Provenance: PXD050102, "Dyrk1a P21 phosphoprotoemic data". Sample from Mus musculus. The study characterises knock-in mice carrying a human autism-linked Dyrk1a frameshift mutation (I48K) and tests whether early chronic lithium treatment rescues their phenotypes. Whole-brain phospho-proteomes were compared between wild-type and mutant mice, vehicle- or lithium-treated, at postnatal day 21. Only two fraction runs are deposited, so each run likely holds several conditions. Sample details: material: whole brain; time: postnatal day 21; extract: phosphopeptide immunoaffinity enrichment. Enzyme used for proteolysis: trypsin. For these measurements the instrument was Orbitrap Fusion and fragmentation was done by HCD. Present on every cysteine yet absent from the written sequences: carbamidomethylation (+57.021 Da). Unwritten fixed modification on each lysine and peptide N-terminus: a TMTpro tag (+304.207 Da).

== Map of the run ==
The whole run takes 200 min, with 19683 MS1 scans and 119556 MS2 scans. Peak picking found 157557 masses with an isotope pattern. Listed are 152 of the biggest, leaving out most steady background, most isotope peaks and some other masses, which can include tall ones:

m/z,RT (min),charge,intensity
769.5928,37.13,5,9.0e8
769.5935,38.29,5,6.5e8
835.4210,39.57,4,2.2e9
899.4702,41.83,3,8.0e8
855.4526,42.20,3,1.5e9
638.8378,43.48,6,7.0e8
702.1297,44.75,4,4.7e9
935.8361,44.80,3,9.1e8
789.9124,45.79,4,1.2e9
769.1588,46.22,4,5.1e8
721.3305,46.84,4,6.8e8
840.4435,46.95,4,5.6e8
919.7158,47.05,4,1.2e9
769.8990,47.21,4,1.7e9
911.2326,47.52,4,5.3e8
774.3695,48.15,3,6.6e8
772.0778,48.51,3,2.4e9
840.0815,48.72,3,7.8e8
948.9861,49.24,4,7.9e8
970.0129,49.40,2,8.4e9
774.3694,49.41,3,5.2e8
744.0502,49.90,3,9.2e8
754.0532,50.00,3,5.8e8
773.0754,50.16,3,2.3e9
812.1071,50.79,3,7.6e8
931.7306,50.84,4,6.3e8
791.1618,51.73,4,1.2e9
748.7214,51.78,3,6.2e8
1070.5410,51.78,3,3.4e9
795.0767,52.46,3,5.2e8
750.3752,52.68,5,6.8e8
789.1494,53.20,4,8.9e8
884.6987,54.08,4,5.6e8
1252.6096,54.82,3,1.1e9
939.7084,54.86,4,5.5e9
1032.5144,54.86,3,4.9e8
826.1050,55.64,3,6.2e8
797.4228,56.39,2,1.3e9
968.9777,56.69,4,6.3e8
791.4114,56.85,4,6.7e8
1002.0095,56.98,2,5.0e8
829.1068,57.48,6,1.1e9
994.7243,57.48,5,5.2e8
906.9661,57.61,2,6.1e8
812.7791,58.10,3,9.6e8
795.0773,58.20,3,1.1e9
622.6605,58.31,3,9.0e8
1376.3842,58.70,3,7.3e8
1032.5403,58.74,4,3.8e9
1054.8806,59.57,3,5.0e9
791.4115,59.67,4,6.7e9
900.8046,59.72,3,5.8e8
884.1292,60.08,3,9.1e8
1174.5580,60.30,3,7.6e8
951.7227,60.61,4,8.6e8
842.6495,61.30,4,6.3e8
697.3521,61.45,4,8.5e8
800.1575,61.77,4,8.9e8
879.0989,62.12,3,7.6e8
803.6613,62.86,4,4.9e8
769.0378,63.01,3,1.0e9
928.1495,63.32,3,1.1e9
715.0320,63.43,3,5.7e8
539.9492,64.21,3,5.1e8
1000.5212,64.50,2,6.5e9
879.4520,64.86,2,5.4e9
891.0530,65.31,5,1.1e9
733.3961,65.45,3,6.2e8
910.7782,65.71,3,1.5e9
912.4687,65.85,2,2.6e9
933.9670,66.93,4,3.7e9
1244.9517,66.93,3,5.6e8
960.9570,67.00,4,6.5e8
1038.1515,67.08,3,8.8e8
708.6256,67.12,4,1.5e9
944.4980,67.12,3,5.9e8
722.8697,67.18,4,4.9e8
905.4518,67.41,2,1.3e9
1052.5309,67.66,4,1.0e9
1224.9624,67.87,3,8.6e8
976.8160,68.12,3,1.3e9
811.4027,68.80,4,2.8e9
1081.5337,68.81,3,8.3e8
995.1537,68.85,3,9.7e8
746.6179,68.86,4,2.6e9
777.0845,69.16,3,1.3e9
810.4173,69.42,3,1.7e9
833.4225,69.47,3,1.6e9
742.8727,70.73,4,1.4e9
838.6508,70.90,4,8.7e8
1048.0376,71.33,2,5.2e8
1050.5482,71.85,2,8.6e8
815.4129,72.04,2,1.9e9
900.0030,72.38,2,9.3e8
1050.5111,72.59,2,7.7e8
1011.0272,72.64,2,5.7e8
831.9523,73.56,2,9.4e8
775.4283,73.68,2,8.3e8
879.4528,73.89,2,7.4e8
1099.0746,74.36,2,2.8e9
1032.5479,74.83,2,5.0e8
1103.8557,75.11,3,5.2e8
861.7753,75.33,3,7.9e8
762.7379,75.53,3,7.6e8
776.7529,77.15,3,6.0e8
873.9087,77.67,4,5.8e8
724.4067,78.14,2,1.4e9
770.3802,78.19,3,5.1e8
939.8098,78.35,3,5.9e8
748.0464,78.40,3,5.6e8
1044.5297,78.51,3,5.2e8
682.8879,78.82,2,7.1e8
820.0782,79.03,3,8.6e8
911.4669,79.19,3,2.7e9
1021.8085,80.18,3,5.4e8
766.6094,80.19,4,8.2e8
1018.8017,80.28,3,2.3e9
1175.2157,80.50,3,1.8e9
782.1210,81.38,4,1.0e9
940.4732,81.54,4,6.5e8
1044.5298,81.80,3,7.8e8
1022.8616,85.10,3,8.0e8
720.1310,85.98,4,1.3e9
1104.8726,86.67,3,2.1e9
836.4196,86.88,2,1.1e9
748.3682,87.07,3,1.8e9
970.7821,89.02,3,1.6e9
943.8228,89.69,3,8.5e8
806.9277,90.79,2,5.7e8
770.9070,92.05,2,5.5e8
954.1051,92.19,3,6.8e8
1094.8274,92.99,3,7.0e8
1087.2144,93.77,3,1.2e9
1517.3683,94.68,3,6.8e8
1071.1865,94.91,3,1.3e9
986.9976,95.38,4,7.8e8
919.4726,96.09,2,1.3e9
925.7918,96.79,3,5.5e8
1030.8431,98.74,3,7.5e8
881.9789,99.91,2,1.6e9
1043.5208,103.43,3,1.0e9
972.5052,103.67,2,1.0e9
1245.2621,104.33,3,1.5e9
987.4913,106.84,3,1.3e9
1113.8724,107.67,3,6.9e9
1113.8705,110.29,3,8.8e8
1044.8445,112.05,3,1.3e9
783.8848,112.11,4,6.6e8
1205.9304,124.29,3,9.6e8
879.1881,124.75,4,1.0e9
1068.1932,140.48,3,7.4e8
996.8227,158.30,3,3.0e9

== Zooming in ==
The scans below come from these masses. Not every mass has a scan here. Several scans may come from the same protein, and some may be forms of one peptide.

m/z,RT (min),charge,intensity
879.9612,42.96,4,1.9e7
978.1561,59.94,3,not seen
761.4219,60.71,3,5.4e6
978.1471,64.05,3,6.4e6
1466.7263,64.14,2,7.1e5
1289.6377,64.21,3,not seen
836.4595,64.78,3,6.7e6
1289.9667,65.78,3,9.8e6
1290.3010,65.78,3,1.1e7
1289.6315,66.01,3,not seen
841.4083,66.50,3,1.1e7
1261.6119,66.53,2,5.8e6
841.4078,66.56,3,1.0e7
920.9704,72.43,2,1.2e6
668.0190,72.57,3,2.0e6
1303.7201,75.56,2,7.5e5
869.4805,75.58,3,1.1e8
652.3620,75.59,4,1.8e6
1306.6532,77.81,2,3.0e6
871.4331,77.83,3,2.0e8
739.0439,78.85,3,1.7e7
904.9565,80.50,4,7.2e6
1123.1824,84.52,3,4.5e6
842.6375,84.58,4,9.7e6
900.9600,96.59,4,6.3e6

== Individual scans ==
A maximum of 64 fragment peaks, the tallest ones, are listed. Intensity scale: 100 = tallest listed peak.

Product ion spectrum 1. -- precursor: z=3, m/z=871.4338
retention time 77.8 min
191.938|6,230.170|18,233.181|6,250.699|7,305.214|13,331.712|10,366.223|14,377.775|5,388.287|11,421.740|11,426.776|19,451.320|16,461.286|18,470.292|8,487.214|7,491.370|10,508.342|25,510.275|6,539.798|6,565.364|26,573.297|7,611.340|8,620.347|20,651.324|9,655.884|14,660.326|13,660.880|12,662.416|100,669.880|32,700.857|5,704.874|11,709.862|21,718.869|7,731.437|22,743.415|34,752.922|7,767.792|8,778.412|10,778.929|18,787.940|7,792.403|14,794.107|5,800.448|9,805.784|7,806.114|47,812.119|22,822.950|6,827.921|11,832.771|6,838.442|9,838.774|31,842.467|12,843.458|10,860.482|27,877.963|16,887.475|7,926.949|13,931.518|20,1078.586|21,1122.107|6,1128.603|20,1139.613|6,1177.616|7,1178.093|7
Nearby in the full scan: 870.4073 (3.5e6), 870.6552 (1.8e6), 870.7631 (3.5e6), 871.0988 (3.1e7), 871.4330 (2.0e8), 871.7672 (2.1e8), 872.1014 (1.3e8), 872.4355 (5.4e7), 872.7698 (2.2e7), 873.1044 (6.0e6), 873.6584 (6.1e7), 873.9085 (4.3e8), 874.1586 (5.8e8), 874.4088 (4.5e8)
Best candidate: KDS(+79.97)GSSSVFAES(+79.97)PGGK (possible) / KDSGSSS(+79.97)VFAES(+79.97)PGGK (unlikely) / KDSGSS(+79.97)SVFAES(+79.97)PGGK (unlikely) / KDSGS(+79.97)SSVFAES(+79.97)PGGK (unlikely)
The fragments leave the site open.
Fragment ions for the first candidate:
305.214 tag ion
331.712 y4^2
366.223 y5-H3PO4^2
426.776 b2^2
451.320 y1
461.286 b3-H3PO4^2
508.342 y2
510.275 b3^2
539.798 y8-H3PO4^2
565.364 y3
573.297 b5-H2O^2
620.347 b7-H3PO4^2
660.326 b7-H2O^2
662.416 y4
669.880 b8-H3PO4^2
709.862 b8-H2O^2
718.869 b8^2
731.437 y5-H3PO4
743.415 b9-H3PO4^2
778.929 b10-H3PO4^2
792.403 b9^2
827.921 b10^2
838.774 prec-H3PO4^3
843.458 b11-H3PO4^2
860.482 y6-H3PO4
926.949 b12-H3PO4^2
931.518 y7-H3PO4
1078.586 y8-H3PO4

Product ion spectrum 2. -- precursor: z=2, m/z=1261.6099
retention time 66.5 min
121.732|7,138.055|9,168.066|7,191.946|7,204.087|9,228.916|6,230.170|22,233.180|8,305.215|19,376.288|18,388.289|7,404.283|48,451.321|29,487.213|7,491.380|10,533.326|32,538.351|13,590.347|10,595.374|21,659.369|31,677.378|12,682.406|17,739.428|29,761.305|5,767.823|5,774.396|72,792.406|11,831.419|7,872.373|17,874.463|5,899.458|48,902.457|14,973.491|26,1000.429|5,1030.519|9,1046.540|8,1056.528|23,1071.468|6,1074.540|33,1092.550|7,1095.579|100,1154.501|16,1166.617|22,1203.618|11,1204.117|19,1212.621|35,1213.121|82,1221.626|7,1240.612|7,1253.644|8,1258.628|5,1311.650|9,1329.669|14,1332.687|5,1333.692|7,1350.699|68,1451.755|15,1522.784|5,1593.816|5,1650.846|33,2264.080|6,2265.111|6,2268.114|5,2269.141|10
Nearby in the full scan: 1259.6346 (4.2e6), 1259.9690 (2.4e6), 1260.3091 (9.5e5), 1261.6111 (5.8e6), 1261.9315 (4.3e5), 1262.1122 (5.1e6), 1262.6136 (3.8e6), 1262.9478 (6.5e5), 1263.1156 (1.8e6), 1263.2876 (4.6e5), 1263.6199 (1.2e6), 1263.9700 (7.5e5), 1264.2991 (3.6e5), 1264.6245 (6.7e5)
Best candidate: VEGS(+79.97)N(+0.98)GAATPSAPVCGSGSK (probable)
Fragment ions:
305.215 tag ion
376.288 a1
404.283 b1
451.321 y1
533.326 b2
538.351 y2
590.347 b3
595.374 y3
659.369 b4-H3PO4
682.406 y4
739.428 y5
774.396 b5-H3PO4
831.419 b6-H3PO4
872.373 b5
899.458 y6
902.457 b7-H3PO4
973.491 b8-H3PO4
1000.429 b7
1071.468 b8
1074.540 b9-H3PO4
1095.579 y8
1154.501 b9-H2O
1166.617 y9
1212.621 prec-H3PO4^2
1213.121 prec-H3PO4^2 13C
1253.644 y10
1258.628 b11-H3PO4
1329.669 b12-H3PO4
1332.687 y11-H2O
1333.692 y11-H2O 13C
1350.699 y11
1451.755 y12
1522.784 y13
1593.816 y14
1650.846 y15

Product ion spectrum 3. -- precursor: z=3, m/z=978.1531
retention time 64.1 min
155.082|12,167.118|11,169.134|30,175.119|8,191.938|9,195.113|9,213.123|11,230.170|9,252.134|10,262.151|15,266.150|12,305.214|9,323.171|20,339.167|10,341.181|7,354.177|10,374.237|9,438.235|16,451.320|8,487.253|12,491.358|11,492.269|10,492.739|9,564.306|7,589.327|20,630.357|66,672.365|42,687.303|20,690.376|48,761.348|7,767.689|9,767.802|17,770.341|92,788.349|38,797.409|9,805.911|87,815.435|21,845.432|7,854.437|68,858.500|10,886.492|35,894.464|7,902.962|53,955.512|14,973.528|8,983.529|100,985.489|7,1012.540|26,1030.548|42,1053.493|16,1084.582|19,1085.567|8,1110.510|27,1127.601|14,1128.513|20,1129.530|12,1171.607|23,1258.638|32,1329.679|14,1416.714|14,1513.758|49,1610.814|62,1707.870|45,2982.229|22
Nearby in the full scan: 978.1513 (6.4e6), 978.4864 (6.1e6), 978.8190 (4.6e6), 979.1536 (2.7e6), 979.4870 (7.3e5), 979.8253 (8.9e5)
Best candidate: S(+79.97)SGATPVSGPPPPSASSTPAGQPTAVSR (probable) / SS(+79.97)GATPVSGPPPPSASSTPAGQPTAVSR (unlikely)
The fragments leave the site open.
Fragment ions for the first candidate:
155.082 internal GP
167.118 internal PP-CO
175.119 y1
195.113 internal PP
252.134 internal GPP
262.151 y2
305.214 tag ion
339.167 internal SGPP
341.181 internal PVSG
354.177 internal PAGQ
438.235 internal PVSGP
492.269 y10^2
589.327 b4-H3PO4
630.357 y6
687.303 b4
690.376 b5-H3PO4
770.341 b5-H2O
788.349 b5
805.911 y17^2
815.435 y8
845.432 y18-H2O^2
854.437 y18^2
902.962 y19^2
973.528 b8-H3PO4
983.529 y10
1030.548 b9-H3PO4
1053.493 b8-H2O
1084.582 y11
1110.510 b9-H2O
1127.601 b10-H3PO4
1171.607 y12
1258.638 y13
1329.679 y14
1416.714 y15
1513.758 y16
1610.814 y17
1707.870 y18

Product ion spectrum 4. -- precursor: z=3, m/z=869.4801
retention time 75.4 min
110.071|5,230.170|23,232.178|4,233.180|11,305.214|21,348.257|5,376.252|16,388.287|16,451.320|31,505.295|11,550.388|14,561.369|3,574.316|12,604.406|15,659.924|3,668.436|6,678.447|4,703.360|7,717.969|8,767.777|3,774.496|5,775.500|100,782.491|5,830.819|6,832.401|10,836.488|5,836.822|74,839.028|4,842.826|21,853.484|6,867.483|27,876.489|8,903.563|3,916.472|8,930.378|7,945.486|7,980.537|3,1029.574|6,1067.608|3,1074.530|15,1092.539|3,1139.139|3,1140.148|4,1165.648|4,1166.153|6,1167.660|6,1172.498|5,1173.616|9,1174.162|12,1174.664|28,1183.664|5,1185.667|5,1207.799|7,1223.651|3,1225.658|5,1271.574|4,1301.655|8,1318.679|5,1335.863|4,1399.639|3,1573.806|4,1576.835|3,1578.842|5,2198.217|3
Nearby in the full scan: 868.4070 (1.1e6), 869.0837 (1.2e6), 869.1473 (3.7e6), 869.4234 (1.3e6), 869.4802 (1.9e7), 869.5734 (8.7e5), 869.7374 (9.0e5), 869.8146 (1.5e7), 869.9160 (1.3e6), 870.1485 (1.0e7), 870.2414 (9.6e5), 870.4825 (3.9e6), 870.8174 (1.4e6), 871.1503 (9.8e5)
Best candidate: AES(+79.97)EELEVQKPQVK (confident)
Fragment ions:
305.214 tag ion
348.257 a1
376.252 b1
451.320 y1
505.295 b2
550.388 y2
561.369 internal QK
574.316 b3-H3PO4
604.406 y5^2
659.924 y6-NH3^2
668.436 y6^2
678.447 y3
703.360 b4-H3PO4
717.969 y7^2
775.500 y4
782.491 y8^2
832.401 b5-H3PO4
836.822 prec-H3PO4^3
839.028 y9^2
867.483 b10-H3PO4^2
916.472 b10^2
930.378 b5
945.486 b6-H3PO4
1029.574 b13-H3PO4^2
1074.530 b7-H3PO4
1172.498 b7
1207.799 y5
1271.574 b8
1301.655 b9-H3PO4
1335.863 y6
1399.639 b9

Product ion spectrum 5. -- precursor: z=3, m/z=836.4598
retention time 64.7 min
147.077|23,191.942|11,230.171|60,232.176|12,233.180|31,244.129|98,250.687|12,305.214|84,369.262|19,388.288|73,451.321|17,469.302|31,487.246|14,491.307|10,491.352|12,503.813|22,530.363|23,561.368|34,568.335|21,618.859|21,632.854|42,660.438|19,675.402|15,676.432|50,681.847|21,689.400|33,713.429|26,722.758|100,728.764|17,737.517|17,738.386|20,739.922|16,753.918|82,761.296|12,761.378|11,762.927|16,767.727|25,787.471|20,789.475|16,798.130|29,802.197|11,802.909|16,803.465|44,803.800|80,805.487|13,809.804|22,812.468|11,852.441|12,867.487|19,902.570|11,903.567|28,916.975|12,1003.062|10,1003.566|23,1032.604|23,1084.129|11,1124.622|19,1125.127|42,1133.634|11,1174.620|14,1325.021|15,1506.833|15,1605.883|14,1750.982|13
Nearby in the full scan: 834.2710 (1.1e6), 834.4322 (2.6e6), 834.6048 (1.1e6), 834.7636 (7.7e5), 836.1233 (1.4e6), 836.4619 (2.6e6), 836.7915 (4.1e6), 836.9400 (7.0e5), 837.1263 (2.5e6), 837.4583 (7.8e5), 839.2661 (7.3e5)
Best candidate: KAES(+79.97)EELEVQKPQ (confident)
Fragment ions:
147.077 y1
244.129 y2
305.214 tag ion
369.262 b1^2
469.302 b3^2
503.813 b4-H3PO4^2
530.363 internal KP
561.368 internal QK
568.335 b5-H3PO4^2
632.854 b6-H3PO4^2
660.438 internal VQK
676.432 y3
681.847 b6^2
689.400 b7-H3PO4^2
737.517 b1
738.386 b7^2
753.918 b8-H3PO4^2
787.471 y4-NH3
789.475 internal EVQK
802.909 b8^2
803.800 prec-H3PO4^3
852.441 b9^2
867.487 b10-H3PO4^2
903.567 y5
1032.604 y6
1506.833 b8-H3PO4

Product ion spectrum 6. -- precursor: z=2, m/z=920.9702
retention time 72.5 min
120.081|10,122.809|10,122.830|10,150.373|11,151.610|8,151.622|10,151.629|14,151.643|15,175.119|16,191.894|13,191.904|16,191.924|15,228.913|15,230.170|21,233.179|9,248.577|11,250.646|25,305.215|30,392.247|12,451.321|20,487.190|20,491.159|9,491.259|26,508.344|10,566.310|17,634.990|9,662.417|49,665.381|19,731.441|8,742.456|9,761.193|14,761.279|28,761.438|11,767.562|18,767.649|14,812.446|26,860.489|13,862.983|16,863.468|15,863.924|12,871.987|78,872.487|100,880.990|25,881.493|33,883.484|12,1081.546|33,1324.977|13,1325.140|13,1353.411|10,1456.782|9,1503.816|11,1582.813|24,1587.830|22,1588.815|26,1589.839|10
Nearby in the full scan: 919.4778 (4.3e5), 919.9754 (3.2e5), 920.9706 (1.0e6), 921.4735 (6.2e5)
Best candidate: SSSVFAES(+79.97)PGGK (confident)
Fragment ions:
120.081 Imm-F
305.215 tag ion
392.247 b1
451.321 y1
508.344 y2
566.310 b3
662.417 y4
665.381 b4
731.441 y5-H3PO4
812.446 b5
860.489 y6-H3PO4
871.987 prec-H3PO4^2
872.487 prec-H3PO4^2 13C
883.484 b6
1081.546 b8-H3PO4

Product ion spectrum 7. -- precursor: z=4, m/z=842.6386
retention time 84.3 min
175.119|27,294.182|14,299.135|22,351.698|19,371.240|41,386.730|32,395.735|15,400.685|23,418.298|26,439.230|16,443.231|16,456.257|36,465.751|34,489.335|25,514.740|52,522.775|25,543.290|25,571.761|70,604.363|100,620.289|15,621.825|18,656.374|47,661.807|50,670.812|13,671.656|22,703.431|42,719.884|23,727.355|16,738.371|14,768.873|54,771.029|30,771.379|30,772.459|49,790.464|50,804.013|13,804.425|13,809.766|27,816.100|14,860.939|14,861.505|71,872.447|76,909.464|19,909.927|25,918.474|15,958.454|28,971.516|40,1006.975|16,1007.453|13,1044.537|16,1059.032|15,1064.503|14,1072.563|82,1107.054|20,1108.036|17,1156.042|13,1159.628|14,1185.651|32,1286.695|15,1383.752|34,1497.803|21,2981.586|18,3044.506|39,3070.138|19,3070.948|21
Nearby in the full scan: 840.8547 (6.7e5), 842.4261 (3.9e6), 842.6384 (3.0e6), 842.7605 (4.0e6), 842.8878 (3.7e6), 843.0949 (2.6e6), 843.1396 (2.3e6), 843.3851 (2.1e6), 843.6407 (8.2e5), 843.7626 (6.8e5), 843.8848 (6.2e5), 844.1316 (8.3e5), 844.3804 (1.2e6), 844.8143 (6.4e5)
Best candidate: LADVSAPSGGPPPPHS(+79.97)PYSGPPS(+79.97)RGS(+79.97)PVR (unlikely) / LADVSAPSGGPPPPHS(+79.97)PYS(+79.97)GPPSRGS(+79.97)PVR (unlikely) / LADVSAPSGGPPPPHS(+79.97)PY(+79.97)SGPPSRGS(+79.97)PVR (unlikely) / LADVSAPSGGPPPPHS(+79.97)PYS(+79.97)GPPS(+79.97)RGSPVR (unlikely)
The fragments leave the site open.
Fragment ions for the first candidate:
175.119 y1
299.135 internal PSGG
371.240 y3
418.298 b1
489.335 b2
604.363 b3
703.431 b4
772.459 b5-H2O
790.464 b5
861.505 b6
1159.628 b10

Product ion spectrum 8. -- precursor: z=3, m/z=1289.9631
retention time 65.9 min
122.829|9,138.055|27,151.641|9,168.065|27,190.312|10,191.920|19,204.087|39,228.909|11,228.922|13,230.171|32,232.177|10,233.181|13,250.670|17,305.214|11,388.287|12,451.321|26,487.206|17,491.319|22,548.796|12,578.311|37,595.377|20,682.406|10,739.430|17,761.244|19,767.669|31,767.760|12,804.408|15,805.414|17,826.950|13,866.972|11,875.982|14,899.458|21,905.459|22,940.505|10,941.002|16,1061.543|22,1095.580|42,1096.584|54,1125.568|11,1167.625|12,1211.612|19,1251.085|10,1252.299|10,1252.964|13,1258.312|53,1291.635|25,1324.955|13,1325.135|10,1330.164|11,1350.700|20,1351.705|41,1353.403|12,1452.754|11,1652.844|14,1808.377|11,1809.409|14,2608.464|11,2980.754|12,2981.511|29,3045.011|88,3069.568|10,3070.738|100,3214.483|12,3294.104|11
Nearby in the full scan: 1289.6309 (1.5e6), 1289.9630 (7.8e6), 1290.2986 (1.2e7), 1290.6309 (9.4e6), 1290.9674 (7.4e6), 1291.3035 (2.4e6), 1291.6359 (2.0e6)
Against scan 2, the neutral mass is about 1345.66 Da heavier. Shared peaks include scan 2's y1, y3, y4, y5, y6, y8 and y11.
Best candidate: GSEPETPS(+79.97)EKVEGSN(+0.98)GAATPSAPVCGSGSK (possible) / GSEPETPSEKVEGSNGAAT(+79.97)PSAPVCGSGSK selected as M+1 (unlikely) / GSEPETPS(+79.97)EKVEGSNGAATPSAPVCGSGSK selected as M+1 (unlikely) / GSEPETPSEKVEGS(+79.97)NGAATPSAPVCGSGSK selected as M+1 (unlikely)
Fragment ions for the first candidate:
305.214 tag ion
451.321 y1
578.311 b3
595.377 y3
682.406 y4
739.430 y5
804.408 b5
899.458 y6
905.459 b6
1095.580 y8
1096.584 y8 13C
1251.085 b19-NH3^2
1350.700 y11

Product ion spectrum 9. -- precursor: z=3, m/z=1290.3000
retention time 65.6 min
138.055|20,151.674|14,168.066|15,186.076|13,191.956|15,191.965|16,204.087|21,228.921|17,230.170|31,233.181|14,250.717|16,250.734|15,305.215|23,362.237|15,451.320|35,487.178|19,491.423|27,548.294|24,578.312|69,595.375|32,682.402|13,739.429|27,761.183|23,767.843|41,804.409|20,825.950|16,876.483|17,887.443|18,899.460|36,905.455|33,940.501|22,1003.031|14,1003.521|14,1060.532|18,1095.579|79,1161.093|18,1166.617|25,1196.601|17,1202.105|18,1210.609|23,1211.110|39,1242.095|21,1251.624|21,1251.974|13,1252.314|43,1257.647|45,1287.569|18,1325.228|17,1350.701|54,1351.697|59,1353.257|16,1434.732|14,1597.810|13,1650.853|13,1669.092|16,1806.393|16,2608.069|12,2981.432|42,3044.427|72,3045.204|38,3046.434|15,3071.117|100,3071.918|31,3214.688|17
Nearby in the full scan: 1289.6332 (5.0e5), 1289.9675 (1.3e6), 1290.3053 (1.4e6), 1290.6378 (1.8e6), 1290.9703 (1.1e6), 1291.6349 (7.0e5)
Best candidate: GSEPETPSEKVEGS(+79.97)N(+0.98)GAATPSAPVCGSGSK selected as M+1 (probable)
Fragment ions:
305.215 tag ion
362.237 b1
451.320 y1
548.294 y8^2
578.312 b3
595.375 y3
682.402 y4
739.429 y5
804.409 b5
825.950 b10^2
887.443 b6-H2O
899.460 y6
905.455 b6
1003.031 b14-H3PO4^2
1060.532 b15-H3PO4^2
1095.579 y8
1166.617 y9
1210.609 b19-H3PO4^2
1211.110 b19-H3PO4^2 13C
1350.701 y11
1351.697 y11 13C
1434.732 y12-NH3

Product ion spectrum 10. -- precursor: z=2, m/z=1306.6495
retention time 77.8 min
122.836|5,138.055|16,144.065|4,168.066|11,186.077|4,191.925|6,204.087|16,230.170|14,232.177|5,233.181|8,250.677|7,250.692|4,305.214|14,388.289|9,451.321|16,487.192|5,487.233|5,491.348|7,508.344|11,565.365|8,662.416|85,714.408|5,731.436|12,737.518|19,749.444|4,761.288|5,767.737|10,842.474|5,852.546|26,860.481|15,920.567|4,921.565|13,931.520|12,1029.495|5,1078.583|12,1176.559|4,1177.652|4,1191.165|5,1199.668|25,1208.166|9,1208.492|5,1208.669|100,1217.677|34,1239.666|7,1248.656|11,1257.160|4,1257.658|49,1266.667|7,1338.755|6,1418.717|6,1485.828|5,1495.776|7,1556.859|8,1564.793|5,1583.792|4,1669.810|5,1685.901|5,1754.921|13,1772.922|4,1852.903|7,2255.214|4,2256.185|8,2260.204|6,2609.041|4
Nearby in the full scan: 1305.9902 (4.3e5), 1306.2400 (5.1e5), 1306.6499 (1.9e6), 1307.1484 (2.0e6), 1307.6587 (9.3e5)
Compared with scan 6, this peptide measures about 771.36 Da heavier. Recurring here: that scan's y1, y2 and y4. Moved by the same mass: that scan's b5 to 1583.792 (b9 here).
Best candidate: KDS(+79.97)GSSSVFAES(+79.97)PGGK (probable)
Fragment ions:
305.214 tag ion
451.321 y1
508.344 y2
565.365 y3
662.416 y4
731.436 y5-H3PO4
737.518 b1
852.546 b2
860.481 y6-H3PO4
921.565 b3-H3PO4
931.520 y7-H3PO4
1029.495 y7
1078.583 y8-H3PO4
1176.559 y8
1177.652 y9-H3PO4
1257.658 prec-H3PO4^2
1338.755 b8-H3PO4
1418.717 b8-H2O
1485.828 b9-H3PO4
1495.776 y13-H3PO4
1556.859 b10-H3PO4
1583.792 b9
1685.901 b11-H3PO4
1852.903 b12-H3PO4

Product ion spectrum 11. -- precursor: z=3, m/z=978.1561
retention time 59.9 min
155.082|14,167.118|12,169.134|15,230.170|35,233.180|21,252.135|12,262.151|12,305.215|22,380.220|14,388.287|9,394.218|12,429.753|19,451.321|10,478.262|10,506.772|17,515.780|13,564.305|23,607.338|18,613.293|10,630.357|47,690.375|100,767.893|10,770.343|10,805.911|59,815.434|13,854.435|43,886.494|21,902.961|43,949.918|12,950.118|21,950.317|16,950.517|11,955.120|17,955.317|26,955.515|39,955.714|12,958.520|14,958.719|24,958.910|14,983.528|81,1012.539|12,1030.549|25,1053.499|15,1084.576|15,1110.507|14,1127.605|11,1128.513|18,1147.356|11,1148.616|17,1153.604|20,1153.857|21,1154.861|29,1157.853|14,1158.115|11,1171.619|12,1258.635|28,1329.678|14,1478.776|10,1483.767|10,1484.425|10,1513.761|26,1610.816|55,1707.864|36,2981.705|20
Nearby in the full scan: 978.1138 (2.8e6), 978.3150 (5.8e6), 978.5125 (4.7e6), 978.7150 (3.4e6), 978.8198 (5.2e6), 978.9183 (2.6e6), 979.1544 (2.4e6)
Same precursor as scan 3, but 4 min earlier. A modification may sit on another residue here, which would move the fragments between the two sites. The peaks in common include that scan's y13, y14, y16, y17, y17^2, y18, y18^2 and y19^2.
Best candidate: SSGAT(+79.97)PVSGPPPPSASSTPAGQPTAVSR (probable)
Fragment ions:
155.082 internal GP
252.135 internal GPP
262.151 y2
305.215 tag ion
607.338 b4
630.357 y6
690.375 b5-H3PO4
770.343 b5-H2O
805.911 y17^2
815.434 y8
854.435 y18^2
886.494 b7-H3PO4
902.961 y19^2
983.528 y10
1030.549 b9-H3PO4
1053.499 b8-H2O
1084.576 y11
1110.507 b9-H2O
1127.605 b10-H3PO4
1153.604 y12-H2O
1258.635 y13
1329.678 y14
1513.761 y16
1610.816 y17
1707.864 y18

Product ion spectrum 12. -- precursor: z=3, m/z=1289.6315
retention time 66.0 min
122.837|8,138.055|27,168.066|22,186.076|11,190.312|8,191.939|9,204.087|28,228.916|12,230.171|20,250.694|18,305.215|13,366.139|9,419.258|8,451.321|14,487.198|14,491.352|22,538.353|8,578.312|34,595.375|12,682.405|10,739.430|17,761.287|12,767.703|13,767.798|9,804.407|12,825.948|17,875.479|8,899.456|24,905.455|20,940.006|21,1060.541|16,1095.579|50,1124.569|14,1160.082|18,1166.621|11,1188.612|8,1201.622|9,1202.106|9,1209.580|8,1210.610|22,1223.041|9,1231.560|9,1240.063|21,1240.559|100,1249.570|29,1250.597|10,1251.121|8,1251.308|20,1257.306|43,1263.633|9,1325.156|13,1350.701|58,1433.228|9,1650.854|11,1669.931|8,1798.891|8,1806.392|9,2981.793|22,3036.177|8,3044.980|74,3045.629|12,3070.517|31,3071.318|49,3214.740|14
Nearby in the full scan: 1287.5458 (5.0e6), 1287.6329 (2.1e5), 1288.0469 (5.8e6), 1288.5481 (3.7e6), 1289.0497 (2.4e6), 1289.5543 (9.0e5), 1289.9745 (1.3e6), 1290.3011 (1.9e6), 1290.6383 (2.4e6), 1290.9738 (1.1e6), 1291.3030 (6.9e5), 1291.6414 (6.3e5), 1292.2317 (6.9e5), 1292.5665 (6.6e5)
Relative to scan 2, the neutral mass is about 1344.67 Da heavier. The peaks in common include that scan's y2, y3, y4, y5, y6, y8, y9 and y11.
Best candidate: GSEPETPSEKVEGS(+79.97)NGAATPSAPVCGSGSK (possible) / GSEPETPSEKVEGSNGAAT(+79.97)PSAPVCGSGSK (possible)
The fragments leave the site open.
Fragment ions for the first candidate:
305.215 tag ion
451.321 y1
538.353 y2
578.312 b3
595.375 y3
682.405 y4
739.430 y5
804.407 b5
825.948 b10^2
875.479 b11^2
899.456 y6
905.455 b6
940.006 b12^2
1095.579 y8
1166.621 y9
1250.597 b19-NH3^2
1325.156 y21^2
1350.701 y11

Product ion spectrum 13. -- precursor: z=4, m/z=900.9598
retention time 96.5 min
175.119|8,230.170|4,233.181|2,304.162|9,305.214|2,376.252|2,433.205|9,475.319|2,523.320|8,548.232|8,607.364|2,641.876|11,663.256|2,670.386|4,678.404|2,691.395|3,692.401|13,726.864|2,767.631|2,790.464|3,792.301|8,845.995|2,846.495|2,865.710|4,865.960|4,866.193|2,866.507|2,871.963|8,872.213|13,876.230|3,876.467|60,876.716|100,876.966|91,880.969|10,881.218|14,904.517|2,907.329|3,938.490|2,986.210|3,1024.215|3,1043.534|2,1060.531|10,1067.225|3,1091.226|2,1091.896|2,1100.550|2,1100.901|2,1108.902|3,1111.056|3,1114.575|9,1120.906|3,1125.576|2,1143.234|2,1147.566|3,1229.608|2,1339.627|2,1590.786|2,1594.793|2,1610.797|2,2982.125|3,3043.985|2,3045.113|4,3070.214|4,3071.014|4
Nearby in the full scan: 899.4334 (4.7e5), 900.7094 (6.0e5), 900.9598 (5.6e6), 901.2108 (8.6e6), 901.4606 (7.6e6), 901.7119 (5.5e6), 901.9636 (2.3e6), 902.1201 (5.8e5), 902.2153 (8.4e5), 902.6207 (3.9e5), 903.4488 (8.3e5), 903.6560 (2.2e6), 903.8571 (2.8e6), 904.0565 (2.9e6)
Best candidate: AVSEVVRPAS(+79.97)TPPIMASAIKDEDDEER (probable)
Fragment ions:
175.119 y1
304.162 y2
305.214 tag ion
376.252 b1
433.205 y3
475.319 b2
523.320 b7^2
548.232 y4
607.364 b9^2
641.876 b10-H3PO4^2
663.256 y5
691.395 b4
692.401 b11-H3PO4^2
726.864 y9^2
790.464 b5
792.301 y6
845.995 b14-H3PO4^2
846.495 b14-H3PO4^2 13C
876.467 prec-H3PO4^4
876.716 prec-H3PO4^4 13C
876.966 prec-H3PO4^4 13C2
907.329 y7
1060.531 y16^2
1111.056 y17^2
1229.608 y20-H3PO4^2
1339.627 y8
1610.797 y11

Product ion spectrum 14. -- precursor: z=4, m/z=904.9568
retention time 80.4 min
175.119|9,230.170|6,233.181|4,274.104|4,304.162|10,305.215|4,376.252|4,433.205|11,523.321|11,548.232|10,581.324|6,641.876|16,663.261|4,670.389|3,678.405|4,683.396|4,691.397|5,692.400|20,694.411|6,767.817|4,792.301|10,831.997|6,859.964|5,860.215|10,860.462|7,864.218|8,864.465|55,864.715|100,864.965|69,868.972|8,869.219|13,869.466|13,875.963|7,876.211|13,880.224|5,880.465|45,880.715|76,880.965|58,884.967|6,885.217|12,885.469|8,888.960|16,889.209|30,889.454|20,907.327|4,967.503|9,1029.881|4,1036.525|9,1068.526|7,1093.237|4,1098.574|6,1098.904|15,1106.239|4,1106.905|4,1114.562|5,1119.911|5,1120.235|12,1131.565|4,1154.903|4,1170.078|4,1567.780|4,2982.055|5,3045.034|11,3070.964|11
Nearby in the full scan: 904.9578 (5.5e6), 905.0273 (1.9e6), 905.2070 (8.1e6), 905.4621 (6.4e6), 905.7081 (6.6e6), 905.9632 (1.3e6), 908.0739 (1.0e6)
Relative to scan 13, the neutral mass is about 15.99 Da heavier. The peaks in common include scan 13's b7^2, y1, y2, y3, y4, y5, y6 and y7. Moved by the same mass, divided by the ion's charge: scan 13's y16^2 to 1068.526.
Best candidate: AVSEVVRPAS(+79.97)TPPIM(+15.99)ASAIKDEDDEER (likely) / AVSEVVRPAST(+79.97)PPIM(+15.99)ASAIKDEDDEER (unlikely)
The fragments leave the site open.
Fragment ions for the first candidate:
175.119 y1
304.162 y2
305.215 tag ion
376.252 b1
433.205 y3
523.321 b7^2
548.232 y4
641.876 b10-H3PO4^2
663.261 y5
691.397 b4
692.400 b11-H3PO4^2
792.301 y6
880.465 prec-H3PO4^4
880.715 prec-H3PO4^4 13C
880.965 prec-H3PO4^4 13C2
888.960 prec-CH4SO^4
889.209 prec-CH4SO^4 13C
889.454 prec-CH4SO^4 13C2
907.327 y7
1036.525 y16-CH4SO^2
1068.526 y16^2

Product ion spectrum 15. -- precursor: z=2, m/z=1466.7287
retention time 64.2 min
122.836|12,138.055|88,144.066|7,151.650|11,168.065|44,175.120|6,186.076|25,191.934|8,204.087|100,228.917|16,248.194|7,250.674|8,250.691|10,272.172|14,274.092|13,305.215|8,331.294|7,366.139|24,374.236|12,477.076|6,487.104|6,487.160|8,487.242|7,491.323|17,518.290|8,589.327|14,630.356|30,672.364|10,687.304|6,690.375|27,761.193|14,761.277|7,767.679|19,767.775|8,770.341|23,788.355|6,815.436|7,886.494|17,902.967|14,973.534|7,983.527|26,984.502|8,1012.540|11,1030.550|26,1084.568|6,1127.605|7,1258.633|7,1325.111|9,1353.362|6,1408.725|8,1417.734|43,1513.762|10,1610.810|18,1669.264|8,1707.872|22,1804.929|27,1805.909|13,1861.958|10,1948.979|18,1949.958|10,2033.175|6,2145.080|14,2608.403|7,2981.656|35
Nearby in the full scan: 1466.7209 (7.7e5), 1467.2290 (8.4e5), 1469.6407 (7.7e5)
The same neutral mass as scan 11, in a different charge state, but 4 min later. A modification may sit on another residue here, which would move the fragments between the two sites. Shared peaks include scan 11's y8, y10, y11, y13, y16, y17, y18 and y19^2.
Best candidate: S(+79.97)SGATPVSGPPPPSASSTPAGQPTAVSR (probable) / SS(+79.97)GATPVSGPPPPSASSTPAGQPTAVSR (unlikely)
The fragments leave the site open.
Fragment ions for the first candidate:
175.120 y1
305.215 tag ion
518.290 b3-H3PO4
589.327 b4-H3PO4
630.356 y6
687.304 b4
690.375 b5-H3PO4
770.341 b5-H2O
788.355 b5
815.436 y8
886.494 b7-H3PO4
902.967 y19^2
973.534 b8-H3PO4
983.527 y10
1030.550 b9-H3PO4
1084.568 y11
1127.605 b10-H3PO4
1258.633 y13
1417.734 prec-H3PO4^2
1513.762 y16
1610.810 y17
1707.872 y18
1804.929 y19
1861.958 y20
1948.979 y21
2145.080 y23

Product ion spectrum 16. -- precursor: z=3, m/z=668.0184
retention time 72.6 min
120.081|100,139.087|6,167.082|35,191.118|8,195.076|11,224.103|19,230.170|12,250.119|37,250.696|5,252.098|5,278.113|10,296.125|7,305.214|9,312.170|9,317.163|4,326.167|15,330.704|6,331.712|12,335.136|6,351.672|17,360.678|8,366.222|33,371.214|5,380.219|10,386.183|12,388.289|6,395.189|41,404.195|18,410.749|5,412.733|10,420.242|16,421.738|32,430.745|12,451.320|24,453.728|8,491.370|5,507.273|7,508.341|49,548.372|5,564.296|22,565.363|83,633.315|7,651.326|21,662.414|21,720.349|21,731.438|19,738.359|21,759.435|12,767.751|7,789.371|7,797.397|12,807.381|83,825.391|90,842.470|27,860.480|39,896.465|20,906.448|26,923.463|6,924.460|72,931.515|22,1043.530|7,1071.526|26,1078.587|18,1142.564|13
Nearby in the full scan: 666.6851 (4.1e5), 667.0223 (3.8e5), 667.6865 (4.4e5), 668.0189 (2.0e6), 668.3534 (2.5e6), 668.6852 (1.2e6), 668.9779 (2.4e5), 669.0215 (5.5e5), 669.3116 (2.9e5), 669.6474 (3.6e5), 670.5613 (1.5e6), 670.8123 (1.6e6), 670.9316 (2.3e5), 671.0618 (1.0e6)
Relative to scan 6, this peptide measures about 161.11 Da heavier. The peaks in common include scan 6's y1, y2 and y4.
Best candidate: DSGSSSVFAES(-18.01)PGGK (probable)
Fragment ions:
120.081 Imm-F
139.087 internal S(-18.01)P-CO
167.082 internal S(-18.01)P
224.103 internal S(-18.01)PG
278.113 internal ES(-18.01)P-H2O
296.125 internal ES(-18.01)P
305.214 tag ion
331.712 y4^2
366.222 y5^2
420.242 b1
421.738 y6-H2O^2
430.745 y6^2
451.320 y1
507.273 b2
508.341 y2
564.296 b3
565.363 y3
633.315 b4-H2O
651.326 b4
662.414 y4
720.349 b5-H2O
731.438 y5
738.359 b5
797.397 a6
807.381 b6-H2O
825.391 b6
842.470 y6-H2O
860.480 y6
896.465 a7
906.448 b7-H2O
924.460 b7
931.515 y7
1043.530 a8
1071.526 b8
1078.587 y8
1142.564 b9

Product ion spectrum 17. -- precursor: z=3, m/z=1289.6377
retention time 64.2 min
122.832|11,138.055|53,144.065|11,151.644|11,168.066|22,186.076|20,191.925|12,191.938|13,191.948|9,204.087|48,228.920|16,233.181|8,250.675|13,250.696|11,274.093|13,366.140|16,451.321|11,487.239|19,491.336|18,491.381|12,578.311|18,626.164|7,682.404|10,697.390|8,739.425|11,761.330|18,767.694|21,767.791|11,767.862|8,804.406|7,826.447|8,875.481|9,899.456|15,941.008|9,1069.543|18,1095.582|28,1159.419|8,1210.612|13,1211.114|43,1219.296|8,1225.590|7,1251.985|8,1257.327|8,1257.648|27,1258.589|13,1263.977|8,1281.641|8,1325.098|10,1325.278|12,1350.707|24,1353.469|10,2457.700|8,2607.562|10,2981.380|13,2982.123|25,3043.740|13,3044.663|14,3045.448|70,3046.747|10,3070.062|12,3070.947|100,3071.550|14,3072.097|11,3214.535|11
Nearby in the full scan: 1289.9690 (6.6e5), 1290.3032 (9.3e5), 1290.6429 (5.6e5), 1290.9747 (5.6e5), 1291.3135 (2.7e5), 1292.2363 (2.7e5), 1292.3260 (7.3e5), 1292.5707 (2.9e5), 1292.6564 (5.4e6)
Best candidate: GSEPETPSEKVEGSNGAAT(+79.97)PSAPVCGSGSK (possible) / GSEPET(+79.97)PSEKVEGSNGAATPSAPVCGSGSK (unlikely) / GSEPETPSEKVEGS(+79.97)NGAATPSAPVCGSGSK (unlikely)
The fragments leave the site open.
Fragment ions for the first candidate:
451.321 y1
578.311 b3
682.404 y4
739.425 y5
804.406 b5
875.481 b11^2
899.456 y6
1095.582 y8
1350.707 y11
3045.448 y25-H2O

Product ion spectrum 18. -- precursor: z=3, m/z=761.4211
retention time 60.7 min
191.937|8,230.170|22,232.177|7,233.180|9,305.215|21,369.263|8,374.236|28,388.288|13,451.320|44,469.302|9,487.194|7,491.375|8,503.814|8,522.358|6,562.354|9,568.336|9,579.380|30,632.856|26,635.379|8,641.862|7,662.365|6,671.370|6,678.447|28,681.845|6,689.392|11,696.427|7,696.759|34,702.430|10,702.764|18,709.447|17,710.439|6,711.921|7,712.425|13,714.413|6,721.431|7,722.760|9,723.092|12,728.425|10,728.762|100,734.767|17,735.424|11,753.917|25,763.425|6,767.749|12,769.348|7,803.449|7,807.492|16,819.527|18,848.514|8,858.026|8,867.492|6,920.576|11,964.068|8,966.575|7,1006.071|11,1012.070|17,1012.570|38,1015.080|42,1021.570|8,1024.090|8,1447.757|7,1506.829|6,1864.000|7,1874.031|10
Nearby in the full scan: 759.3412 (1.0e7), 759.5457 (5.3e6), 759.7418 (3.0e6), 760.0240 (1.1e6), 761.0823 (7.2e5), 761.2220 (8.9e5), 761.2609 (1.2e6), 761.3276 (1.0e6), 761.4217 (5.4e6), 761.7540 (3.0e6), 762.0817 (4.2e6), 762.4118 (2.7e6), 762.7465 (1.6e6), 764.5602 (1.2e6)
Against scan 5, this peptide measures about 225.12 Da lighter. Shared peaks include scan 5's b1^2, b3^2 and b6^2. Moved by the same mass: that scan's y3 to 451.320 (y1 here), y5 to 678.447 (y3 here), y6 to 807.492 (y4 here).
Best candidate: KAES(+79.97)EELEVQK (confident)
Fragment ions:
305.215 tag ion
369.263 b1^2
451.320 y1
469.302 b3^2
503.814 b4-H3PO4^2
562.354 y2-NH3
568.336 b5-H3PO4^2
579.380 y2
632.856 b6-H3PO4^2
678.447 y3
681.845 b6^2
689.392 b7-H3PO4^2
728.762 prec-H3PO4^3
753.917 b8-H3PO4^2
803.449 b9-H3PO4^2
807.492 y4
920.576 y5
1447.757 y10-H3PO4
1506.829 b8-H3PO4

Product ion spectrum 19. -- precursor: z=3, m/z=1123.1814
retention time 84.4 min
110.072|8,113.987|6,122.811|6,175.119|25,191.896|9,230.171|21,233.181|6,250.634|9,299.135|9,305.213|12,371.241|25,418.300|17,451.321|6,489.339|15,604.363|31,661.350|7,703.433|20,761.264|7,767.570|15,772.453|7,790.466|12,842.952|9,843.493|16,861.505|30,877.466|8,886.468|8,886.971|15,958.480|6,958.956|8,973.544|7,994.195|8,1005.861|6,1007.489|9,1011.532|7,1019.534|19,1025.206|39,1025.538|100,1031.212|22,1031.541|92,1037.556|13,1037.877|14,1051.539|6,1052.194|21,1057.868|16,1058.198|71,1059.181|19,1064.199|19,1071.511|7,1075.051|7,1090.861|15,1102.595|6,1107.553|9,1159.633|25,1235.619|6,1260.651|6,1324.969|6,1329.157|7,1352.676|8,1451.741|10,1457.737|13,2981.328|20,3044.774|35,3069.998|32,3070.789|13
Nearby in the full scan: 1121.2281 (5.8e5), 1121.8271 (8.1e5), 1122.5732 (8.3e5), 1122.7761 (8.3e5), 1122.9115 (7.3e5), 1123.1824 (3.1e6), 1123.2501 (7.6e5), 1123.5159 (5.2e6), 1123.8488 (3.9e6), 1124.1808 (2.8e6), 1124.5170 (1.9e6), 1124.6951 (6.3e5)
Best candidate: LADVSAPSGGPPPPHS(+79.97)PYSGPPS(+79.97)RGS(+79.97)PVR (possible) / LADVSAPSGGPPPPHSPYS(+79.97)GPPS(+79.97)RGS(+79.97)PVR (unlikely) / LADVSAPSGGPPPPHSPY(+79.97)SGPPS(+79.97)RGS(+79.97)PVR (unlikely) / LADVSAPSGGPPPPHS(+79.97)PYS(+79.97)GPPSRGS(+79.97)PVR (unlikely)
The fragments leave the site open.
Fragment ions for the first candidate:
110.072 Imm-H
175.119 y1
299.135 internal PSGG
305.213 tag ion
371.241 y3
418.300 b1
489.339 b2
604.363 b3
703.433 b4
772.453 b5-H2O
790.466 b5
842.952 b15^2
843.493 b6-H2O
861.505 b6
877.466 b16-H3PO4^2
1071.511 y10-H3PO4
1159.633 b10

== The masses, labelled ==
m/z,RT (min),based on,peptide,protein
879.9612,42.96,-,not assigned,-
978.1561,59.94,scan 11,SSGAT(+79.97)PVSGPPPPSASSTPAGQPTAVSR,Srcin1
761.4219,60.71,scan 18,KAES(+79.97)EELEVQK,Srcin1
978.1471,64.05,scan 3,S(+79.97)SGATPVSGPPPPSASSTPAGQPTAVSR (site uncertain),Srcin1
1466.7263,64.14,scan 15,S(+79.97)SGATPVSGPPPPSASSTPAGQPTAVSR (site uncertain),Srcin1
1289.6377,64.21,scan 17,GSEPETPSEKVEGSNGAAT(+79.97)PSAPVCGSGSK (site uncertain),Srcin1
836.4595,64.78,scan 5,KAES(+79.97)EELEVQKPQ,Srcin1
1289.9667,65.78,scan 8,GSEPETPS(+79.97)EKVEGSN(+0.98)GAATPSAPVCGSGSK (modification uncertain),Srcin1
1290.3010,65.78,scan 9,GSEPETPSEKVEGS(+79.97)N(+0.98)GAATPSAPVCGSGSK selected as M+1,Srcin1
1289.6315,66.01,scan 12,GSEPETPSEKVEGS(+79.97)NGAATPSAPVCGSGSK (site uncertain),Srcin1
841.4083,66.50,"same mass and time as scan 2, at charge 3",VEGS(+79.97)N(+0.98)GAATPSAPVCGSGSK,Srcin1
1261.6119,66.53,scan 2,VEGS(+79.97)N(+0.98)GAATPSAPVCGSGSK,Srcin1
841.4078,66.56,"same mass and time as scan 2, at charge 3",VEGS(+79.97)N(+0.98)GAATPSAPVCGSGSK,Srcin1
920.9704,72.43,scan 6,SSSVFAES(+79.97)PGGK,Srcin1
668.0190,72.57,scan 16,DSGSSSVFAES(-18.01)PGGK,Srcin1
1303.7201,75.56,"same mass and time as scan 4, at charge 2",AES(+79.97)EELEVQKPQVK,Srcin1
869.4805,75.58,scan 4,AES(+79.97)EELEVQKPQVK,Srcin1
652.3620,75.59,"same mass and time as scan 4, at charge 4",AES(+79.97)EELEVQKPQVK,Srcin1
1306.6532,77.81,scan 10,KDS(+79.97)GSSSVFAES(+79.97)PGGK,Srcin1
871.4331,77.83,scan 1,KDS(+79.97)GSSSVFAES(+79.97)PGGK (site uncertain),Srcin1
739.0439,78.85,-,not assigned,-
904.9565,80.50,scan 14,AVSEVVRPAS(+79.97)TPPIM(+15.99)ASAIKDEDDEER (site uncertain),Srcin1
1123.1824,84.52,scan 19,LADVSAPSGGPPPPHS(+79.97)PYSGPPS(+79.97)RGS(+79.97)PVR (site uncertain),Srcin1
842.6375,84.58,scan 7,LADVSAPSGGPPPPHS(+79.97)PYSGPPS(+79.97)RGS(+79.97)PVR (only a guess),"Srcin1, if the peptide is right"
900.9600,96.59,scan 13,AVSEVVRPAS(+79.97)TPPIMASAIKDEDDEER,Srcin1

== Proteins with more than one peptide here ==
- Scans 1, 2, 3, 4, 5, 6, 8, 9, 10, 11, 12, 13, 14, 15, 16, 17, 18 and 19: 11 peptides of SRC kinase signaling inhibitor 1 (Srcin1, Q9QWI6). These scans cover residues 544-572, 577-592, 657-714, 1107-1121 and 1125-1151 of its 1250 residues. Scan 7 may belong here too.